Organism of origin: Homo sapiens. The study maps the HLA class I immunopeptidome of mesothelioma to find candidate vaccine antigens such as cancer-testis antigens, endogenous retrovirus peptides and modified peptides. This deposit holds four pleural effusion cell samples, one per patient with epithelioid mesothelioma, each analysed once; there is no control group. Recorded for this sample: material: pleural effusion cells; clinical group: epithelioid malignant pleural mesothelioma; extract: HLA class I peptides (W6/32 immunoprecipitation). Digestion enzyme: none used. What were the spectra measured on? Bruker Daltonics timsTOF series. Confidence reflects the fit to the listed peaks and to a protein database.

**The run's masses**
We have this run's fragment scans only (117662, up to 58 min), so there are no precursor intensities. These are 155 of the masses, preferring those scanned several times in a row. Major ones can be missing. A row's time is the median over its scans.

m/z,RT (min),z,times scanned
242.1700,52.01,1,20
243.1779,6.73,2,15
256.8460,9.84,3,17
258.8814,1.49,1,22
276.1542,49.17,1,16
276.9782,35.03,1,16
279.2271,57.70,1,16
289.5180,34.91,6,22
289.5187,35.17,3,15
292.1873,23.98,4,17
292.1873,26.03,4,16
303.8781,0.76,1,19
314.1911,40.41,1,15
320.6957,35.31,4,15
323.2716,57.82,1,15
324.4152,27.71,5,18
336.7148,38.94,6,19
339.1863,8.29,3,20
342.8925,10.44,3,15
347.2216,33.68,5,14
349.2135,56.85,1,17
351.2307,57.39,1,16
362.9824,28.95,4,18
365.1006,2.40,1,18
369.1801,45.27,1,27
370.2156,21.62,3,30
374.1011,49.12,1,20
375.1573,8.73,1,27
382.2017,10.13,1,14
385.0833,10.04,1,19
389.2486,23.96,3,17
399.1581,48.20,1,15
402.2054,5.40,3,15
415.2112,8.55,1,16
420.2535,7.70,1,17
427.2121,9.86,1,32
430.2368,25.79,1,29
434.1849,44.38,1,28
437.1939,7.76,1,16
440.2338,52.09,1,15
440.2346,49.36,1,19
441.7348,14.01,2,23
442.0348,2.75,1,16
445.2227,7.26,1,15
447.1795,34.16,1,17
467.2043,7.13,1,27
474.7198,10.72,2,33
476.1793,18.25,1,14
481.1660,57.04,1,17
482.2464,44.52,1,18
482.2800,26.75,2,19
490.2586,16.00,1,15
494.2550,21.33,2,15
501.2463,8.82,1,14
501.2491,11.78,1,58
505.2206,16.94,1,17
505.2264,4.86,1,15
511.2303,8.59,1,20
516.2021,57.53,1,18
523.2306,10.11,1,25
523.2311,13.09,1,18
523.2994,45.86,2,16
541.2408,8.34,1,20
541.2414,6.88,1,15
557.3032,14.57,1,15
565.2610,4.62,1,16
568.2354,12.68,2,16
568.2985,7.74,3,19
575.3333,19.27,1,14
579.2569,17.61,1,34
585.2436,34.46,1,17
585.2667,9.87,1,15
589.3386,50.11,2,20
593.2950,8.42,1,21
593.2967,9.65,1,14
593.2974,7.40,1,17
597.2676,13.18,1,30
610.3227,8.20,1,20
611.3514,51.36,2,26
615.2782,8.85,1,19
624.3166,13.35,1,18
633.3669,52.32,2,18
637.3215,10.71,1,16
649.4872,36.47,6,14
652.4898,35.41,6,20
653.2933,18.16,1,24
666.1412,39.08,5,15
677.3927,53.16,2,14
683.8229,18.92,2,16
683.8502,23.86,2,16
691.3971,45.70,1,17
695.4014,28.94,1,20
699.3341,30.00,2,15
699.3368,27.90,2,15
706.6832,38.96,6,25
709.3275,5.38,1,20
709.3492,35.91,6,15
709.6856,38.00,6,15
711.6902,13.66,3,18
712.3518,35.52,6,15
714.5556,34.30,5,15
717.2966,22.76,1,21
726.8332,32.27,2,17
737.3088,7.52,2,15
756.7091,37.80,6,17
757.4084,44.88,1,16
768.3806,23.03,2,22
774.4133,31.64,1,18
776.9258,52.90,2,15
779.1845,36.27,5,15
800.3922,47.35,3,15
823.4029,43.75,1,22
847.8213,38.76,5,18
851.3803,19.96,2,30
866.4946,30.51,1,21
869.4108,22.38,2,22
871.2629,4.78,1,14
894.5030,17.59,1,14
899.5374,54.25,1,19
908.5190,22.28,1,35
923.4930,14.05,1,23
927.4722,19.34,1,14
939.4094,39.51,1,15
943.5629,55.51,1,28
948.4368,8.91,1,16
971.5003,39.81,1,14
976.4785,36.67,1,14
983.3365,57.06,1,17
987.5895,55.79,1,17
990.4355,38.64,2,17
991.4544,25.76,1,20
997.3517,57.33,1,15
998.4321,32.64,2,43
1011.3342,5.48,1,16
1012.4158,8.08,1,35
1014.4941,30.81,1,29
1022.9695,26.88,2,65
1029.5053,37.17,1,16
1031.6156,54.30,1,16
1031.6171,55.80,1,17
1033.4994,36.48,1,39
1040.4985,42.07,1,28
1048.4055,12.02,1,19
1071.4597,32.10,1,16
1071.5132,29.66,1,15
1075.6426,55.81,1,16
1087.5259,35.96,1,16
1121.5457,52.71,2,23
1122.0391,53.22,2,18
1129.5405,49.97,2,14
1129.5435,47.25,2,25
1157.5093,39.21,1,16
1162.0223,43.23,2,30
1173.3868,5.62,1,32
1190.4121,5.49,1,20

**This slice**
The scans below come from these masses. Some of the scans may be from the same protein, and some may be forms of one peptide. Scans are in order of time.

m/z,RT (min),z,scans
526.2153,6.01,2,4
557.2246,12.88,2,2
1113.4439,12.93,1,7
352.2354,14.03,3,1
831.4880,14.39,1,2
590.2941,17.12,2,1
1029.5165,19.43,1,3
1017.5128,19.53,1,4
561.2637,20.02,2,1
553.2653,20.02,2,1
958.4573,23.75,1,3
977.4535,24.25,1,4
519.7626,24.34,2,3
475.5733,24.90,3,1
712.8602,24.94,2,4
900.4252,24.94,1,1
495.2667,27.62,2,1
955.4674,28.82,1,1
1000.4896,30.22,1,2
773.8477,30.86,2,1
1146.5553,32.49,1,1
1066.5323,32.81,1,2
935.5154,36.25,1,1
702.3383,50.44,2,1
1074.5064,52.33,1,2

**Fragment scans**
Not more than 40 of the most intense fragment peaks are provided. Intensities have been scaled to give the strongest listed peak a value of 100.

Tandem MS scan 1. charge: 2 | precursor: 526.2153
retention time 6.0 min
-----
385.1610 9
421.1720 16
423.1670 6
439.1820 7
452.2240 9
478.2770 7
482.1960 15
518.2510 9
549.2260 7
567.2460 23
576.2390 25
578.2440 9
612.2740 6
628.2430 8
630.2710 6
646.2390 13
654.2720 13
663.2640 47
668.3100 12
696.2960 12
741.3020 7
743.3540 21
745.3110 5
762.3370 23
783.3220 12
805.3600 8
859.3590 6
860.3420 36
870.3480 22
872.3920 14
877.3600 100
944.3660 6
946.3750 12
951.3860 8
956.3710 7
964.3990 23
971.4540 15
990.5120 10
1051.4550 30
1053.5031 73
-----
What each peak is:
y3-H2O	421.1720
y3	439.1820
int(VSHQ)	452.2240
int(SHQE)	482.1960
y4	576.2390
y5-NH3	646.2390
y5	663.2640
b7	741.3020
y6-NH3	745.3110
y6	762.3370
y7-H2O	859.3590
y7-NH3	860.3420
b8	870.3480
y7	877.3600
y8-H2O	946.3750
y8	964.3990
Sequence: SSDVSHQEY
Assignment confidence: confident, 99%
Protein: HMG box-containing protein 1 (HBP1, O60381)

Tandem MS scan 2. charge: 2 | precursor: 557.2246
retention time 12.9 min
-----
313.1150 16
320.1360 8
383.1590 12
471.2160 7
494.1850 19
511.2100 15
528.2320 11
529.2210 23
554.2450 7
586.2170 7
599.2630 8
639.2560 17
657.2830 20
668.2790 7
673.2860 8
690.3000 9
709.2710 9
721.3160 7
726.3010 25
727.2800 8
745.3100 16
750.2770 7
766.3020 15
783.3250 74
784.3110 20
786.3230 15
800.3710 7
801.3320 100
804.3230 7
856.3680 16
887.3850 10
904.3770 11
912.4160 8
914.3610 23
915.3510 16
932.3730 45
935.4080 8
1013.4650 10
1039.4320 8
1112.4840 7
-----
What each peak is:
y2	313.1150
int(PTQSG)	471.2160
b5-H2O	511.2100
b5	529.2210
b6-H2O	639.2560
b6	657.2830
y6-H2O	668.2790
b7-H2O	726.3010
b7-NH3	727.2800
y7-NH3	766.3020
y7	783.3250
b8-NH3	784.3110
b8	801.3320
a9	904.3770
b9-H2O	914.3610
b9-NH3	915.3510
b9	932.3730
Sequence: QSDPTQSGMY
Assignment confidence: confident, 99%
Protein: HMG box-containing protein 1 (HBP1, O60381)

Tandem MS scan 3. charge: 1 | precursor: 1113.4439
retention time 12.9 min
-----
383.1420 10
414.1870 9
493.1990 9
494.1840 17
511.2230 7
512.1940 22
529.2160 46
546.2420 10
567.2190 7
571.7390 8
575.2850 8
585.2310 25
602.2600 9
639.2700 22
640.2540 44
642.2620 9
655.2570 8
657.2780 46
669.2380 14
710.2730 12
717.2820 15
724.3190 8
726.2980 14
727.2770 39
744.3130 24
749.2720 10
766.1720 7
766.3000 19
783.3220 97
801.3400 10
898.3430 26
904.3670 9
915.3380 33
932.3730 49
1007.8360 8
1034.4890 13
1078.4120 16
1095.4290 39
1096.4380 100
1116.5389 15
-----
The same neutral mass as scan 2, at another charge and at about the same time. Shared peaks include that scan's b5, b6, b8, b9 and y7.
What each peak is:
b5-H2O	511.2230
b5-NH3	512.1940
b5	529.2160
y5-H2O	567.2190
y5	585.2310
int(PTQSGM)	602.2600
b6-H2O	639.2700
b6-NH3	640.2540
b6	657.2780
y6-NH3	669.2380
b7-H2O	726.2980
b7-NH3	727.2770
b7	744.3130
y7-NH3	766.3000
y7	783.3220
b8	801.3400
y8	898.3430
a9	904.3670
b9-NH3	915.3380
b9	932.3730
precursor-H2O	1095.4290
precursor-NH3	1096.4380
Sequence: QSDPTQSGMY
Assignment confidence: confident, 99%
Protein: HMG box-containing protein 1 (HBP1, O60381)

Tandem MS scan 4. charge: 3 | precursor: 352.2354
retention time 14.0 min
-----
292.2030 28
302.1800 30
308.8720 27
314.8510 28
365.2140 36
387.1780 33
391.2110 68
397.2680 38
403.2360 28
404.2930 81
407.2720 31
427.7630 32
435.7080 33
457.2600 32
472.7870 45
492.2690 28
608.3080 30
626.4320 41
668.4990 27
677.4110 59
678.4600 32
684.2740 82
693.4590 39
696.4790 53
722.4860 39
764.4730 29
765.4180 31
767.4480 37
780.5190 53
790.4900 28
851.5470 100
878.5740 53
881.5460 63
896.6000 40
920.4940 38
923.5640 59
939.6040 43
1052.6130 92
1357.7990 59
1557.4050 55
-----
What each peak is: nothing assigned
Sequence: no confident match

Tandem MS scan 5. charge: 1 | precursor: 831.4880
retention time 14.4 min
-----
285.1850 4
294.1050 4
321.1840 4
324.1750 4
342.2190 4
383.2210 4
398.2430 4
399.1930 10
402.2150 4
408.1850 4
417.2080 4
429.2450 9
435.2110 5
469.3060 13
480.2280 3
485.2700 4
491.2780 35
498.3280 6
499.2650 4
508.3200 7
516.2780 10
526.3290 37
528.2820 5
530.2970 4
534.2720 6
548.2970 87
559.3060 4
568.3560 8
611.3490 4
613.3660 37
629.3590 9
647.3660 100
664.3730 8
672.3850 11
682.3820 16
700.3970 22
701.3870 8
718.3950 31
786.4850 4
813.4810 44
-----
What each peak is:
int(VGK)	285.1850
b5	469.3060
y5	491.2780
a6	498.3280
b6-H2O	508.3200
b6	526.3290
y6-H2O	530.2970
y6	548.2970
b7	613.3660
y7-H2O	629.3590
y7	647.3660
b8-H2O	682.3820
b8	700.3970
y8-NH3	701.3870
y8	718.3950
precursor-H2O	813.4810
Sequence: IAVGKGSSL
Assignment confidence: confident, 99%
Protein: CCN family member 1 (CCN1, O00622)

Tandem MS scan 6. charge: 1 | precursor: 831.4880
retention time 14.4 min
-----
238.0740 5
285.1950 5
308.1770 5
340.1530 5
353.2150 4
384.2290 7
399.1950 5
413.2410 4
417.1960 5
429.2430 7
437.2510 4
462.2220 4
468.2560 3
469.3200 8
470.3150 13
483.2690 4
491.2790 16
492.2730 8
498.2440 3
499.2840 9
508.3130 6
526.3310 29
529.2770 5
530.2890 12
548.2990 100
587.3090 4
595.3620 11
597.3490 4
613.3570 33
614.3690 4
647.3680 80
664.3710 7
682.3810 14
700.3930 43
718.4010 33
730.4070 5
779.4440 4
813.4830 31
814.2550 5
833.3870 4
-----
The same precursor as scan 5 and at about the same time. Recurring here: that scan's b6, b7, b8, y5, y6, y7 and y8.
What each peak is:
int(VGK)	285.1950
y5	491.2790
b6	526.3310
y6-H2O	530.2890
y6	548.2990
b7	613.3570
b7 iso1	614.3690
y7	647.3680
b8-H2O	682.3810
b8	700.3930
y8	718.4010
precursor-H2O	813.4830
Sequence: IAVGKGSSL
Assignment confidence: confident, 99%
Protein: CCN family member 1 (CCN1, O00622)

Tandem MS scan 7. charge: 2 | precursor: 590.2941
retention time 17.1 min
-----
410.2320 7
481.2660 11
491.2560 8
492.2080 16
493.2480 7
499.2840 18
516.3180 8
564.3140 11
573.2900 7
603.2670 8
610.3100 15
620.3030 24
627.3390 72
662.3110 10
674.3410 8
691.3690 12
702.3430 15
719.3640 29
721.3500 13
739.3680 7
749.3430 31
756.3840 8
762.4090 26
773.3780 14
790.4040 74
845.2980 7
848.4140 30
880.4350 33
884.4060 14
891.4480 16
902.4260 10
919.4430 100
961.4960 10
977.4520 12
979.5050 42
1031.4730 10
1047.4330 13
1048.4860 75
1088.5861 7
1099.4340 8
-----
What each peak is:
int(KAQY)	491.2560
int(AQYE)	492.2080
b5	499.2840
b6-NH3	610.3100
b6	627.3390
a7	762.4090
b7-NH3	773.3780
b7	790.4040
y7	880.4350
a8	891.4480
b8-NH3	902.4260
b8	919.4430
y8-H2O	961.4960
y8	979.5050
b9	1048.4860
Sequence: AEVKAQYEEI
Assignment confidence: confident, 99%
Protein: Keratin, type II cytoskeletal 5 (KRT5, P13647) (or a close relative), a common contaminant

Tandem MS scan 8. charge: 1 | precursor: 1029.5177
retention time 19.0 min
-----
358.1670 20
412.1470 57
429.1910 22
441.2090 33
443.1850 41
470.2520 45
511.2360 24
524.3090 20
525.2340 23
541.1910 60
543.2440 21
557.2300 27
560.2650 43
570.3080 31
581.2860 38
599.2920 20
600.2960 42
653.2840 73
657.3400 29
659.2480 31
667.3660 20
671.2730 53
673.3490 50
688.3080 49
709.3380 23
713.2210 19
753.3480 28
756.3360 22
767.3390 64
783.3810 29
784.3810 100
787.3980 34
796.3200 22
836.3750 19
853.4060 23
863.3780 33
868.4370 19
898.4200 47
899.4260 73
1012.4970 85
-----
What each peak is:
int(QEGQ)	443.1850
b4	470.2520
y5-NH3	543.2440
y5	560.2650
b5-H2O	581.2860
b5	599.2920
y6-NH3	671.2730
y6	688.3080
b7-NH3	767.3390
b7	784.3810
y7	787.3980
b8	898.4200
y8-NH3	899.4260
precursor-NH3	1012.4970
Sequence: IEVQEGQNL
Assignment confidence: confident, 99%
Protein: BOS complex subunit NOMO1 (NOMO1, Q15155) (or a close relative)

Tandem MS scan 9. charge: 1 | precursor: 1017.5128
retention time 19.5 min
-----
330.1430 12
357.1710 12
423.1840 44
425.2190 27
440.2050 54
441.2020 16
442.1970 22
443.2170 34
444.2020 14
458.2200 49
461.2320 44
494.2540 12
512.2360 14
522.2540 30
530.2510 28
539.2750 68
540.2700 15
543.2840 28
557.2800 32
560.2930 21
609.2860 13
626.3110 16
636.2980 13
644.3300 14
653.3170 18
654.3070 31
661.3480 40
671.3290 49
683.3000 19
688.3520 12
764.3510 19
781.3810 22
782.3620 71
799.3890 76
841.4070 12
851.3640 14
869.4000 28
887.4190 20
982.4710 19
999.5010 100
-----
What each peak is:
int(NQS)	330.1430
b3	357.1710
b4-H2O	440.2050
b4-NH3	441.2020
y4-H2O	443.2170
y4-NH3	444.2020
b4	458.2200
y4	461.2320
b5-H2O	539.2750
b5-NH3	540.2700
y5-NH3	543.2840
b5	557.2800
y5	560.2930
y6-NH3	644.3300
b6-H2O	653.3170
b6-NH3	654.3070
y6	661.3480
b6	671.3290
b7-H2O	781.3810
b7-NH3	782.3620
b7	799.3890
b8-NH3	869.4000
precursor-H2O	999.5010
Sequence: QEVTVNQSL
Assignment confidence: confident, 99%
Protein: Keratin, type II cytoskeletal 5 (KRT5, P13647) (or a close relative), a common contaminant

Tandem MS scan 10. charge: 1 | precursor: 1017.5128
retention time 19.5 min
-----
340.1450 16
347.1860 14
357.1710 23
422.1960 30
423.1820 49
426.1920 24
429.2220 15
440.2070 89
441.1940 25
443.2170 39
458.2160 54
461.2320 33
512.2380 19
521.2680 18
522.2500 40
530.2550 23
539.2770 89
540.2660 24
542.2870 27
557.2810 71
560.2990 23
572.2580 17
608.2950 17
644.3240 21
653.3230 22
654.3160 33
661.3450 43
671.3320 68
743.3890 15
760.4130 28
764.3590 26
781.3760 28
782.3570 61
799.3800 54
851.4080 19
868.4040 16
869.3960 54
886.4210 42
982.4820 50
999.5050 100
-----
Same precursor as scan 9 and at about the same time. The peaks in common include that scan's b3, b4, b5, b6, b7, y4, y5 and y6.
What each peak is:
y3	347.1860
b3	357.1710
b4-H2O	440.2070
b4-NH3	441.1940
y4-H2O	443.2170
b4	458.2160
y4	461.2320
b5-H2O	539.2770
b5-NH3	540.2660
y5-H2O	542.2870
b5	557.2810
y5	560.2990
y6-NH3	644.3240
b6-H2O	653.3230
b6-NH3	654.3160
y6	661.3450
b6	671.3320
y7-NH3	743.3890
y7	760.4130
b7-H2O	781.3760
b7-NH3	782.3570
b7	799.3800
b8-H2O	868.4040
b8-NH3	869.3960
b8	886.4210
precursor-H2O	999.5050
Sequence: QEVTVNQSL
Assignment confidence: confident, 99%
Protein: Keratin, type II cytoskeletal 5 (KRT5, P13647) (or a close relative), a common contaminant

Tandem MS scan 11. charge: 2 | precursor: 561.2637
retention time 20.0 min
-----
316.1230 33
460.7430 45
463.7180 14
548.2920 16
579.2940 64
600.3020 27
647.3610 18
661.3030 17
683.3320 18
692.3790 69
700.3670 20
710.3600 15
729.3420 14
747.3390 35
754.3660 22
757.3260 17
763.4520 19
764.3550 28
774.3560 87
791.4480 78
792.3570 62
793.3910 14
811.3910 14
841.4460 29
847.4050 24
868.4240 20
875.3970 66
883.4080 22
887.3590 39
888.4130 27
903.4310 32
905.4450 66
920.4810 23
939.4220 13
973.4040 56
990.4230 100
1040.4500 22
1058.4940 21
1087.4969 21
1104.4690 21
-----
What each peak is:
b5	600.3020
b6-CH4SO	683.3320
b6	747.3390
y6-H2O	774.3560
y6	792.3570
b7-CH4SO	811.3910
y7-CH4SO	841.4460
a7	847.4050
b7	875.3970
y7-NH3	888.4130
y7	905.4450
b8-NH3	973.4040
b8	990.4230
Sequence: SELRNM(ox)QDL
Assignment confidence: confident, 99%
Protein: Keratin, type II cytoskeletal 5 (KRT5, P13647) (or a close relative), a common contaminant

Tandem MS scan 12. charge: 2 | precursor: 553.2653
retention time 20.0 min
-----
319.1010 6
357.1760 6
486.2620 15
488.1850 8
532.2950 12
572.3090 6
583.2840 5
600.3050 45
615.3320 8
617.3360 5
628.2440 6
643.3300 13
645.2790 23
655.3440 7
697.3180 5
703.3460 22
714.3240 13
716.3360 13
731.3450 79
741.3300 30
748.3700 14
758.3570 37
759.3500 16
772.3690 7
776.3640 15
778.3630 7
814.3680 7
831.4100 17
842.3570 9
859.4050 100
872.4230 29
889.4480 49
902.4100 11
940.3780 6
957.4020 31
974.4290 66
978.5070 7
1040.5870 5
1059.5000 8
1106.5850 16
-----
Against scan 11, this peptide measures about 16.00 Da lighter. Shared peaks include that scan's b5. Shifted by that mass: that scan's b6 to 731.3450, b7 to 859.4050, b8 to 974.4290, y6 to 776.3640, y7 to 889.4480.
What each peak is:
y3-H2O	357.1760
b4	486.2620
a5	572.3090
b5-NH3	583.2840
b5	600.3050
a6	703.3460
b6-NH3	714.3240
b6	731.3450
y6-H2O	758.3570
y6-H2O iso1	759.3500
y6	776.3640
a7	831.4100
b7	859.4050
y7-NH3	872.4230
y7	889.4480
b8-NH3	957.4020
b8	974.4290
Sequence: SELRNMQDL
Assignment confidence: confident, 99%
Protein: Keratin, type II cytoskeletal 5 (KRT5, P13647) (or a close relative), a common contaminant

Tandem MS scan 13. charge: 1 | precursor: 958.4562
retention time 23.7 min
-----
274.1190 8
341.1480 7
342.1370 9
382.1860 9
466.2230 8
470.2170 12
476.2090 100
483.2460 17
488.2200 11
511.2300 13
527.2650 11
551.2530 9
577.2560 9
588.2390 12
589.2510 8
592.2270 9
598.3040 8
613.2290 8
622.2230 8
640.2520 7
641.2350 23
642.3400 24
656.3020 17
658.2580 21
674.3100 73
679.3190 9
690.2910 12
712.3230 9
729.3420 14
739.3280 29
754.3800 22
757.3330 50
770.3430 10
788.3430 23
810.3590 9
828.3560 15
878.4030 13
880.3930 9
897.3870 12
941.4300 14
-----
What each peak is:
y2-H2O	274.1190
b5-NH3	466.2230
int(PTPSS)	470.2170
y4	476.2090
b5	483.2460
y5	577.2560
y6-H2O	656.3020
y6	674.3100
b8	754.3800
y7-H2O	770.3430
y7	788.3430
precursor-NH3	941.4300
Sequence: AVNPTPSSW
Assignment confidence: confident, 99%
Protein: Dedicator of cytokinesis protein 4 (DOCK4, Q8N1I0)

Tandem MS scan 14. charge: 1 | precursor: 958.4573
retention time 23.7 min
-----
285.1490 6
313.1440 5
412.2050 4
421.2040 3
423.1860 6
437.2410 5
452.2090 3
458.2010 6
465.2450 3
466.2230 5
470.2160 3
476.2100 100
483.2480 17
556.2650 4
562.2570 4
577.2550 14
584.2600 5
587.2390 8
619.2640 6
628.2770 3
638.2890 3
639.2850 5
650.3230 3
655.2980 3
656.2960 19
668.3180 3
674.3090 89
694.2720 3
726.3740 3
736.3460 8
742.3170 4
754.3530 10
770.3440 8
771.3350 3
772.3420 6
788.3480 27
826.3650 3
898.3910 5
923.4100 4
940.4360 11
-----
The same precursor as scan 13 and at about the same time. The peaks in common include that scan's b5, y4, y5, y6 and y7.
What each peak is:
b3	285.1490
int(NPT)	313.1440
y4-H2O	458.2010
b5-H2O	465.2450
b5-NH3	466.2230
int(PTPSS)	470.2160
y4	476.2100
b5	483.2480
y5	577.2550
b7-NH3	650.3230
y6-H2O	656.2960
y6	674.3090
a8	726.3740
b8-H2O	736.3460
b8	754.3530
y7-H2O	770.3440
y7-NH3	771.3350
y7	788.3480
precursor-H2O	940.4360
Sequence: AVNPTPSSW
Assignment confidence: confident, 99%
Protein: Dedicator of cytokinesis protein 4 (DOCK4, Q8N1I0)

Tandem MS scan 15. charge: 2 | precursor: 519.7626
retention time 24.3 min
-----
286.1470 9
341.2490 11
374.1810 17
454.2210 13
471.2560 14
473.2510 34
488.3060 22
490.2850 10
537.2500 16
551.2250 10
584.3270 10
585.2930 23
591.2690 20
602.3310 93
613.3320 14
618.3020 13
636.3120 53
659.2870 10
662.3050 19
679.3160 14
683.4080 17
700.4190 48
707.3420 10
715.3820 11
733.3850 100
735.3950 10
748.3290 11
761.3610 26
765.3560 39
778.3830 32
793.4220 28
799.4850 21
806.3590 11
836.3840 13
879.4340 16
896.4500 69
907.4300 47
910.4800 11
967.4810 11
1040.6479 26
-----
What each peak is:
int(MNK)	374.1810
b8++	454.2210
int(NKVE)	471.2560
int(MNKV)	473.2510
y4	488.3060
int(YMNK)	537.2500
b5	551.2250
y5-H2O	584.3270
b6-NH3	662.3050
b6	679.3160
y6-H2O	715.3820
y6	733.3850
b7-NH3	761.3610
b7	778.3830
y7-NH3	879.4340
y7	896.4500
b8	907.4300
y8	967.4810
Sequence: AAYMNKVEL
Assignment confidence: confident, 99%
Protein: Keratin, type II cytoskeletal 5 (KRT5, P13647) (or a close relative), a common contaminant

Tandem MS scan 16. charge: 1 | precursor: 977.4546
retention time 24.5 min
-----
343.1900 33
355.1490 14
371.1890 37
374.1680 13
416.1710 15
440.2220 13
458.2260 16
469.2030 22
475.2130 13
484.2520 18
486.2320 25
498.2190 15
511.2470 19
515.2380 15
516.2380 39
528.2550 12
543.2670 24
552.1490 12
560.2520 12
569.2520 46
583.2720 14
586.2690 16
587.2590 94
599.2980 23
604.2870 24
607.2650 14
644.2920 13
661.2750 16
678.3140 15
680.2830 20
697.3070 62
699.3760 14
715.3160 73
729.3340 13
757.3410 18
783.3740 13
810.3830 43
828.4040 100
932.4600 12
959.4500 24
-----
What each peak is:
a3	343.1900
b3	371.1890
b4-H2O	440.2220
b4	458.2260
b5-H2O	569.2520
b5	587.2590
y6	607.2650
b6	644.2920
b7-H2O	697.3070
b7	715.3160
b8-H2O	810.3830
b8	828.4040
precursor-H2O	959.4500
Sequence: EQLSEGALM
Assignment confidence: leaning, 65%
Alternatives: AEVADTQLM (doubtful, 20%)
Another sequence also explains some of the peaks.

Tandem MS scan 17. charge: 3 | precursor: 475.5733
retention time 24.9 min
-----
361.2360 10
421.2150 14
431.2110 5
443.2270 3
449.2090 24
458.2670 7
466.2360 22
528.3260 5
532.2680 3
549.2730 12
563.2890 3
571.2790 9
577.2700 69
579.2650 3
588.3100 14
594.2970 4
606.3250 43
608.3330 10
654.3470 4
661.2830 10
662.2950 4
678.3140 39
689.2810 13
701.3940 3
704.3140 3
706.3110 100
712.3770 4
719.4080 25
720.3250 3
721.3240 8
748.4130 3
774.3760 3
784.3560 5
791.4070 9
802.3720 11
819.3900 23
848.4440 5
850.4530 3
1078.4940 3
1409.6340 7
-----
What each peak is:
y3	361.2360
a3	421.2150
b3	449.2090
y4-NH3	458.2670
a4	549.2730
b4	577.2700
y5-H2O	588.3100
y5	606.3250
a5	678.3140
b5-NH3	689.2810
y6-H2O	701.3940
b5	706.3110
y6	719.4080
a6	791.4070
b6-NH3	802.3720
b6	819.3900
y7	848.4440
Sequence: REYQELMNTKL
Assignment confidence: confident, 99%
Protein: Keratin, type II cytoskeletal 5 (KRT5, P13647) (or a close relative), a common contaminant

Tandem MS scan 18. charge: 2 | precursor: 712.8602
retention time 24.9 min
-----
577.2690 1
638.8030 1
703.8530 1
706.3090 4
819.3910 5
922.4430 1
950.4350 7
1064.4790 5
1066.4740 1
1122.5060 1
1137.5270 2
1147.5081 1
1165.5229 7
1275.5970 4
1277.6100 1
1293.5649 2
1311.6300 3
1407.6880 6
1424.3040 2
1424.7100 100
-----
Same neutral mass as scan 17, in a different charge state and at about the same time. Recurring here: scan 17's b4, b5 and b6.
What each peak is:
b4	577.2690
b10-NH3++	638.8030
precursor-H2O++	703.8530
b5	706.3090
b6	819.3910
a7	922.4430
b7	950.4350
b8	1064.4790
a9	1137.5270
b9-H2O	1147.5081
b9	1165.5229
b10-H2O	1275.5970
precursor	1424.7100
Sequence: REYQELMNTKL
Assignment confidence: confident, 99%
Protein: Keratin, type II cytoskeletal 5 (KRT5, P13647) (or a close relative), a common contaminant

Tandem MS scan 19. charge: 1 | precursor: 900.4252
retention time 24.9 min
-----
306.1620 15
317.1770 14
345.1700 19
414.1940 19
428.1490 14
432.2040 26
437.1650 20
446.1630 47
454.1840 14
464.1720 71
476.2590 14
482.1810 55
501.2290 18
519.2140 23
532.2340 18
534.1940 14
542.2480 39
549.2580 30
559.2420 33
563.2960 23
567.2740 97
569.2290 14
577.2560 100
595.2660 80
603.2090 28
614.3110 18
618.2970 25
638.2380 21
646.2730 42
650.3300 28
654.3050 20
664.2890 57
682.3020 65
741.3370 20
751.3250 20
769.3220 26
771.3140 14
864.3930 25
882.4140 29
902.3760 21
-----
What each peak is:
y3	306.1620
int(SSGI)	345.1700
a5	454.1840
b5-H2O	464.1720
y5	476.2590
b5	482.1810
y6	563.2960
a6	567.2740
b6-H2O	577.2560
b6	595.2660
y7	650.3300
a7	654.3050
b7-H2O	664.2890
b7	682.3020
a8	741.3370
b8-H2O	751.3250
b8	769.3220
precursor-H2O	882.4140
Sequence: SYSSGISSL
Assignment confidence: confident, 99%
Protein: Dedicator of cytokinesis protein 4 (DOCK4, Q8N1I0)

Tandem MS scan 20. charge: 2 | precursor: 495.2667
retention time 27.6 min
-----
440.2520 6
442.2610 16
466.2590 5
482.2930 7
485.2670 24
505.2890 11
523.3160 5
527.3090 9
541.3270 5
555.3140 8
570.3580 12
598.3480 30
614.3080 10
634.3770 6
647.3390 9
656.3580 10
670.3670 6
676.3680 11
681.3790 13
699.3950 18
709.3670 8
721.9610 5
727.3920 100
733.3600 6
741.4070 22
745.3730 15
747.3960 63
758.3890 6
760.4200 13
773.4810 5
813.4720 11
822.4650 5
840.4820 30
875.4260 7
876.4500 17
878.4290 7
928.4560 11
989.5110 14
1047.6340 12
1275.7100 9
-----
What each peak is:
b4	442.2610
b5-H2O	523.3160
b5	541.3270
b6	656.3580
y6	676.3680
a7	699.3950
b7-H2O	709.3670
b7	727.3920
y7	747.3960
b8-H2O	822.4650
b8	840.4820
y8	876.4500
Sequence: LEAKVDALM
Assignment confidence: confident, 99%
Protein: Keratin, type II cytoskeletal 5 (KRT5, P13647) (or a close relative), a common contaminant

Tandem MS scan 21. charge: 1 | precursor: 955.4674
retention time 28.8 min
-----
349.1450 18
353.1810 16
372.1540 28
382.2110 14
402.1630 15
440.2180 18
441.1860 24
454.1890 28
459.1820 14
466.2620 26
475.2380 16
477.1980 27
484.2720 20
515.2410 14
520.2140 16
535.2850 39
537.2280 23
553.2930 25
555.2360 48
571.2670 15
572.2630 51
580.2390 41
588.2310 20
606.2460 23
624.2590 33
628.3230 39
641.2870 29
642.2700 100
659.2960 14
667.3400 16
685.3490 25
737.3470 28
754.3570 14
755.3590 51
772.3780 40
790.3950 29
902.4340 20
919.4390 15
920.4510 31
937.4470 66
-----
What each peak is:
y4-H2O	349.1450
y5	454.1890
b5-H2O	484.2720
y6-H2O	537.2280
y6	555.2360
y7-H2O	624.2590
b7-H2O	628.3230
y7	642.2700
b8-H2O	685.3490
y8-H2O	737.3470
y8	755.3590
b9-H2O	772.3780
b9	790.3950
precursor-H2O	937.4470
Sequence: ISISTSGGSF
Assignment confidence: confident, 99%
Protein: Keratin, type II cytoskeletal 5 (KRT5, P13647) (or a close relative), a common contaminant

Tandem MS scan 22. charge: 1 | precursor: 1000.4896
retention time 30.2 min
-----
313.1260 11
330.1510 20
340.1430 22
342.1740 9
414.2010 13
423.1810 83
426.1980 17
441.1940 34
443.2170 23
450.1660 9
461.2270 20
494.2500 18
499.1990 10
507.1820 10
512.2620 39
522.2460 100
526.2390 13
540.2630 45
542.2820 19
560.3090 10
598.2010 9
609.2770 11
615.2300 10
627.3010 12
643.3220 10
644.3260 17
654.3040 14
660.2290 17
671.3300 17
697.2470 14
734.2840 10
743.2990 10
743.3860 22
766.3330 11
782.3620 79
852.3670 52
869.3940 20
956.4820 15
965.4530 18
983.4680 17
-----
Compared with scan 9, this peptide measures about 17.02 Da lighter. Shared peaks include scan 9's y4. Shifted by that mass: that scan's b4 to 441.1940, b5 to 540.2630, b6 to 654.3040, b7 to 782.3620.
What each peak is:
int(VNQ)	342.1740
b4-H2O	423.1810
b4	441.1940
y4-H2O	443.2170
y4	461.2270
a5	512.2620
b5-H2O	522.2460
b5	540.2630
y6-NH3	644.3260
b6	654.3040
y7-NH3	743.3860
b7	782.3620
b8-NH3	852.3670
b8	869.3940
precursor-NH3	983.4680
Sequence: (pyro)-QEVTVNQSL
Assignment confidence: confident, 99%
Protein: Keratin, type II cytoskeletal 5 (KRT5, P13647) (or a close relative), a common contaminant

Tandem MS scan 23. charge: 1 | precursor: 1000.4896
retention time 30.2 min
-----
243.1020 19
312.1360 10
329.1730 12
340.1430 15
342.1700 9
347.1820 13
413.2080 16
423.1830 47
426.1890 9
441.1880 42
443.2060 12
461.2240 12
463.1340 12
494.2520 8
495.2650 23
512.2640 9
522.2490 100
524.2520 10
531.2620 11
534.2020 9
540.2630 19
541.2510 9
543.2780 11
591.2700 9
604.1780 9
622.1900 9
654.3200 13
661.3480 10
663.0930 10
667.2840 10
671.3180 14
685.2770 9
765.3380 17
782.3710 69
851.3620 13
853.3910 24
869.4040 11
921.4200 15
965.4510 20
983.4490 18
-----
Same precursor as scan 22 and at about the same time. Shared peaks include that scan's b4, b5, b6, b7, b8 and y4.
What each peak is:
b3	340.1430
int(VNQ)	342.1700
y3	347.1820
b4-H2O	423.1830
b4	441.1880
y4-H2O	443.2060
y4	461.2240
a5	512.2640
b5-H2O	522.2490
b5	540.2630
y5-NH3	543.2780
b6	654.3200
y6	661.3480
b7-NH3	765.3380
b7	782.3710
b8-H2O	851.3620
b8	869.4040
precursor-NH3	983.4490
Sequence: (pyro)-QEVTVNQSL
Assignment confidence: confident, 99%
Protein: Keratin, type II cytoskeletal 5 (KRT5, P13647) (or a close relative), a common contaminant

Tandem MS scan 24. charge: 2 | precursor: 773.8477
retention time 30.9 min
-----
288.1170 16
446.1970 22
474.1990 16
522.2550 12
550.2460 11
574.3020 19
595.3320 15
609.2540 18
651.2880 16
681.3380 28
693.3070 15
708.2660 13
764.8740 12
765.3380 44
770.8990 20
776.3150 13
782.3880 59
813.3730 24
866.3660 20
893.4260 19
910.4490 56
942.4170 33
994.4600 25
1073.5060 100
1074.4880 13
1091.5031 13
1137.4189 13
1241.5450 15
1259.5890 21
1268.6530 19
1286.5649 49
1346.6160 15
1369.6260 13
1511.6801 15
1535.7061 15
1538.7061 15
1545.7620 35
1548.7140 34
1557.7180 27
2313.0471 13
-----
What each peak is:
b3	288.1170
a4	446.1970
b4	474.1990
int(TKYE)	522.2550
int(KYEE)	550.2460
y5	681.3380
y6	782.3880
b7	866.3660
y7-NH3	893.4260
y7	910.4490
b8	994.4600
y8	1073.5060
y9	1259.5890
b10	1286.5649
y10	1346.6160
Sequence: AESWYQTKYEEL
Assignment confidence: confident, 99%
Protein: Keratin, type II cytoskeletal 5 (KRT5, P13647) (or a close relative), a common contaminant

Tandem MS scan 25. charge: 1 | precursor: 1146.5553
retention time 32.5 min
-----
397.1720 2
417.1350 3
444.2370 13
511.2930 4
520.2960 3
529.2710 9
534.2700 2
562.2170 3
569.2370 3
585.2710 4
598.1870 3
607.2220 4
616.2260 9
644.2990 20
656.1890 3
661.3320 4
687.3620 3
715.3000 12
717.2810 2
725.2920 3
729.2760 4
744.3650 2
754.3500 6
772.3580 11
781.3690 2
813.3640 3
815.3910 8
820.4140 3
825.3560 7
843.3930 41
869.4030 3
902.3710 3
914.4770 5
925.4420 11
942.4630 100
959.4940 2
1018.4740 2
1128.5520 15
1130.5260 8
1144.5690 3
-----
What each peak is:
int(WDD)	417.1350
b4	529.2710
b5	644.2990
y6-H2O	715.3000
a6	744.3650
b6-H2O	754.3500
b6	772.3580
a7	815.3910
b7	843.3930
a8	914.4770
b8-NH3	925.4420
b8	942.4630
Sequence: KVWDDQAVW
Assignment confidence: confident, 99%
Protein: Cyclin-Y (CCNY, Q8ND76) (or a close relative)

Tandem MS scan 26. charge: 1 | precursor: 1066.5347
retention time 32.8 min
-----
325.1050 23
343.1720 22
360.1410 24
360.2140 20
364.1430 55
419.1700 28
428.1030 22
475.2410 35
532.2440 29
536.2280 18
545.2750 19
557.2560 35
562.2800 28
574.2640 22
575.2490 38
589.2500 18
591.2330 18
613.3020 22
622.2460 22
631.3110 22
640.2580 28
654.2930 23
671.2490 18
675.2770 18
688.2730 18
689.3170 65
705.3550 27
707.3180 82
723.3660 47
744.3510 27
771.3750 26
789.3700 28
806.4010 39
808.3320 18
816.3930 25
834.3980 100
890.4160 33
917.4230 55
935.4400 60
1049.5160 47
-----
What each peak is:
b3	360.2140
b4	475.2410
b5	562.2800
y6-H2O	574.2640
y6-NH3	575.2490
b6-H2O	631.3110
y7-H2O	689.3170
y7	707.3180
y8-NH3	789.3700
y8	806.4010
b8-H2O	816.3930
b8	834.3980
b9-H2O	917.4230
b9	935.4400
precursor-NH3	1049.5160
Sequence: FIVDSSGQTL
Assignment confidence: confident, 99%
Protein: Dedicator of cytokinesis protein 4 (DOCK4, Q8N1I0)

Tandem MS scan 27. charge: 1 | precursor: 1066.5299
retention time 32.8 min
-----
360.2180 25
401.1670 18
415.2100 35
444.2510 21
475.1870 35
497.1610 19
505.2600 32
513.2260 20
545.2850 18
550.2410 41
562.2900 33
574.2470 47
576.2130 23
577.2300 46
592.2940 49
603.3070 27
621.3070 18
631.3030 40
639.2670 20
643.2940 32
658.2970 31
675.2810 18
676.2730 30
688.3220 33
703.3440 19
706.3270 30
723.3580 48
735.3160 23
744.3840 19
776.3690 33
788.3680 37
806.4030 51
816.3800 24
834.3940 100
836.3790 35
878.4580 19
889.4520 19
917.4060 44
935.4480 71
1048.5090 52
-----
Same precursor as scan 26 and at about the same time. Recurring here: scan 26's b3, b5, b8, b9 and y8.
What each peak is:
b3	360.2180
y5	505.2600
b5	562.2900
y6	592.2940
b6-H2O	631.3030
b7-H2O	688.3220
b7	706.3270
y8-H2O	788.3680
y8	806.4030
b8-H2O	816.3800
b8	834.3940
b9-H2O	917.4060
b9	935.4480
precursor-H2O	1048.5090
Sequence: FIVDSSGQTL
Assignment confidence: confident, 99%
Protein: Dedicator of cytokinesis protein 4 (DOCK4, Q8N1I0)

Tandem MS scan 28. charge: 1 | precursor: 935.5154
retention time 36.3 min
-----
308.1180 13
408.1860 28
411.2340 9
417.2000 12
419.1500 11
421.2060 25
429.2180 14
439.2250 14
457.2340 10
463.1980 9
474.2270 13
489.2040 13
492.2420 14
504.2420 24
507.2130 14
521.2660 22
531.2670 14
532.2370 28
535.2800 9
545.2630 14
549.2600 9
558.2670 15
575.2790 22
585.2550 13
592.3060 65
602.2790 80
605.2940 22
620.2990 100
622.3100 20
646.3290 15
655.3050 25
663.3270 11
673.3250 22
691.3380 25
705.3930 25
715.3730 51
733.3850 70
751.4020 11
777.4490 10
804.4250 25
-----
What each peak is:
int(GSY)	308.1180
int(GSYI)	421.2060
b5-H2O	439.2250
b5	457.2340
a6	592.3060
b6-H2O	602.2790
b6	620.2990
a7	705.3930
b7-H2O	715.3730
b7	733.3850
y7	751.4020
b8	804.4250
Sequence: IAQGSYIAL
Assignment confidence: confident, 99%
Protein: BOS complex subunit NOMO1 (NOMO1, Q15155) (or a close relative)

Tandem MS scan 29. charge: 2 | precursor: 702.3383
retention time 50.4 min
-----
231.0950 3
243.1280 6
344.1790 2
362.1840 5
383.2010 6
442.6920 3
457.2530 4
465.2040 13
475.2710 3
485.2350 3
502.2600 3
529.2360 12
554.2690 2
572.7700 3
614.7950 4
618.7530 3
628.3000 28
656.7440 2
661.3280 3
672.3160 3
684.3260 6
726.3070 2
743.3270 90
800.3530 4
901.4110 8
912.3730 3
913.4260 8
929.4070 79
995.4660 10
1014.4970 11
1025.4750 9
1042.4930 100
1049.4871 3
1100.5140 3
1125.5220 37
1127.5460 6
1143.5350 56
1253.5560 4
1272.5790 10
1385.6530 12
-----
What each peak is:
int(TE)	231.0950
y2-H2O	243.1280
y3-H2O	344.1790
y3	362.1840
y4-H2O	457.2530
b7++	465.2040
y4	475.2710
b4	529.2360
b5	628.3000
b6-NH3	726.3070
b6	743.3270
a7	901.4110
b7-NH3	912.3730
b7	929.4070
a8	1014.4970
b8-NH3	1025.4750
b8	1042.4930
y9-H2O	1100.5140
b9-H2O	1125.5220
b9	1143.5350
b10	1272.5790
Sequence: RENEVDWLTEL
Assignment confidence: confident, 99%
Protein: HMG box-containing protein 1 (HBP1, O60381)

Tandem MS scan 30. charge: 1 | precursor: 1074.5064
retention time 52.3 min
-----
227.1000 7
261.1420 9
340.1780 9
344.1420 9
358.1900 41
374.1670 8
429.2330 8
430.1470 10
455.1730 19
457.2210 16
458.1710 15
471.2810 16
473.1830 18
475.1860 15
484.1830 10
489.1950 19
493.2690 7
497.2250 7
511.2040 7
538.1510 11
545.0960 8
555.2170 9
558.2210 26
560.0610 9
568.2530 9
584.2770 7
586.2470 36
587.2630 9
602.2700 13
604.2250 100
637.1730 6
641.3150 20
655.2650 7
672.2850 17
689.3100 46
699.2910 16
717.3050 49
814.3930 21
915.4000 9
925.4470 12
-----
What each peak is:
int(PE)	227.1000
y2	261.1420
y3-H2O	340.1780
int(LDD)	344.1420
y3	358.1900
b3	374.1670
int(LDDL)	457.2210
y4	471.2810
int(ELDD)	473.1830
b4	489.1950
b5	604.2250
a6	689.3100
b6-H2O	699.2910
b6	717.3050
y7	814.3930
y8-H2O	925.4470
Sequence: MELDDLPEL
Assignment confidence: fairly confident, 90%
Protein: HMG box-containing protein 1 (HBP1, O60381)

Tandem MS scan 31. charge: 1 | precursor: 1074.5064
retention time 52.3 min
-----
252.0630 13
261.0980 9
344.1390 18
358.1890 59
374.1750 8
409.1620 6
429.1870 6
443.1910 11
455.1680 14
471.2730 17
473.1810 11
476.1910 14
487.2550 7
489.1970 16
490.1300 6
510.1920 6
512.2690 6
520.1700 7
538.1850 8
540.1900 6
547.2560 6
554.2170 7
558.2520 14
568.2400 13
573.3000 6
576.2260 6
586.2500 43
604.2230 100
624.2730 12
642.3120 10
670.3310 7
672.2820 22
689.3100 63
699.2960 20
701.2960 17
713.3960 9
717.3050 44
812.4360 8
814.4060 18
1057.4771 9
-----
Same precursor as scan 30 and at about the same time. The peaks in common include scan 30's b3, b4, b5, b6, y3, y4 and y7.
What each peak is:
b2	261.0980
int(LDD)	344.1390
y3	358.1890
b3	374.1750
y4	471.2730
int(ELDD)	473.1810
b4	489.1970
a5	576.2260
b5	604.2230
a6	689.3100
b6-H2O	699.2960
b6	717.3050
y7	814.4060
precursor-NH3	1057.4771
Sequence: MELDDLPEL
Assignment confidence: fairly confident, 90%
Protein: HMG box-containing protein 1 (HBP1, O60381)

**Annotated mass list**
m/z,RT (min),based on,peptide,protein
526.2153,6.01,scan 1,SSDVSHQEY,HBP1
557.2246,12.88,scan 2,QSDPTQSGMY,HBP1
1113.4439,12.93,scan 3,QSDPTQSGMY,HBP1
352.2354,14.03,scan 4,unknown,-
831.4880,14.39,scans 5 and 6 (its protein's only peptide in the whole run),IAVGKGSSL,CCN1 (rests on one peptide)
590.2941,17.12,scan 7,AEVKAQYEEI,"KRT5 (or a close relative), a contaminant"
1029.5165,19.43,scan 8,IEVQEGQNL,NOMO1 (or a close relative)
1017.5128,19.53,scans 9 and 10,QEVTVNQSL,"KRT5 (or a close relative), a contaminant"
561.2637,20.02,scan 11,SELRNM(ox)QDL,"KRT5 (or a close relative), a contaminant"
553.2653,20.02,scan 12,SELRNMQDL,"KRT5 (or a close relative), a contaminant"
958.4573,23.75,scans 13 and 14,AVNPTPSSW,DOCK4
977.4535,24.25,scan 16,EQLSEGALM (uncertain),-
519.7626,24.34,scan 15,AAYMNKVEL,"KRT5 (or a close relative), a contaminant"
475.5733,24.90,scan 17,REYQELMNTKL,"KRT5 (or a close relative), a contaminant"
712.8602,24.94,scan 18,REYQELMNTKL,"KRT5 (or a close relative), a contaminant"
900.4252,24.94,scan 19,SYSSGISSL,DOCK4
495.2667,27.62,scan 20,LEAKVDALM,"KRT5 (or a close relative), a contaminant"
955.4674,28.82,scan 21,ISISTSGGSF,"KRT5 (or a close relative), a contaminant"
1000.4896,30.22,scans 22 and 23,(pyro)-QEVTVNQSL,"KRT5 (or a close relative), a contaminant"
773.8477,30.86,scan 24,AESWYQTKYEEL,"KRT5 (or a close relative), a contaminant"
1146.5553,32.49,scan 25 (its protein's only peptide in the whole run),KVWDDQAVW,CCNY (or a close relative) (rests on one peptide)
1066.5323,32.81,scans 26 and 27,FIVDSSGQTL,DOCK4
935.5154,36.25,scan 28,IAQGSYIAL,NOMO1 (or a close relative)
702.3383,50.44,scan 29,RENEVDWLTEL,HBP1
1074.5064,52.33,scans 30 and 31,MELDDLPEL,HBP1

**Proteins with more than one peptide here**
- Scans 1, 2, 3, 29, 30 and 31: 4 peptides of HMG box-containing protein 1 (HBP1, O60381). These scans cover residues 54-62, 66-75, 78-86 and 104-114 of its 514 residues.
- Scans 7, 9, 10, 11, 12, 15, 17, 18, 20, 21, 22, 23 and 24: 8 peptides of Keratin, type II cytoskeletal 5 (KRT5, P13647), a common contaminant. These scans cover residues 74-83, 141-149, 242-250, 281-297, 340-349, 357-368 and 451-461 of its 590 residues. 5 of the peptides could also come from a close relative.
- Scans 8 and 28: 2 peptides of BOS complex subunit NOMO1 (NOMO1, Q15155). These scans cover residues 942-950 and 1156-1164 of its 1222 residues. Each could also come from a close relative.
- Scans 13, 14, 19, 26 and 27: 3 peptides of Dedicator of cytokinesis protein 4 (DOCK4, Q8N1I0). These scans cover residues 429-438, 1760-1768 and 1846-1854 of its 1966 residues.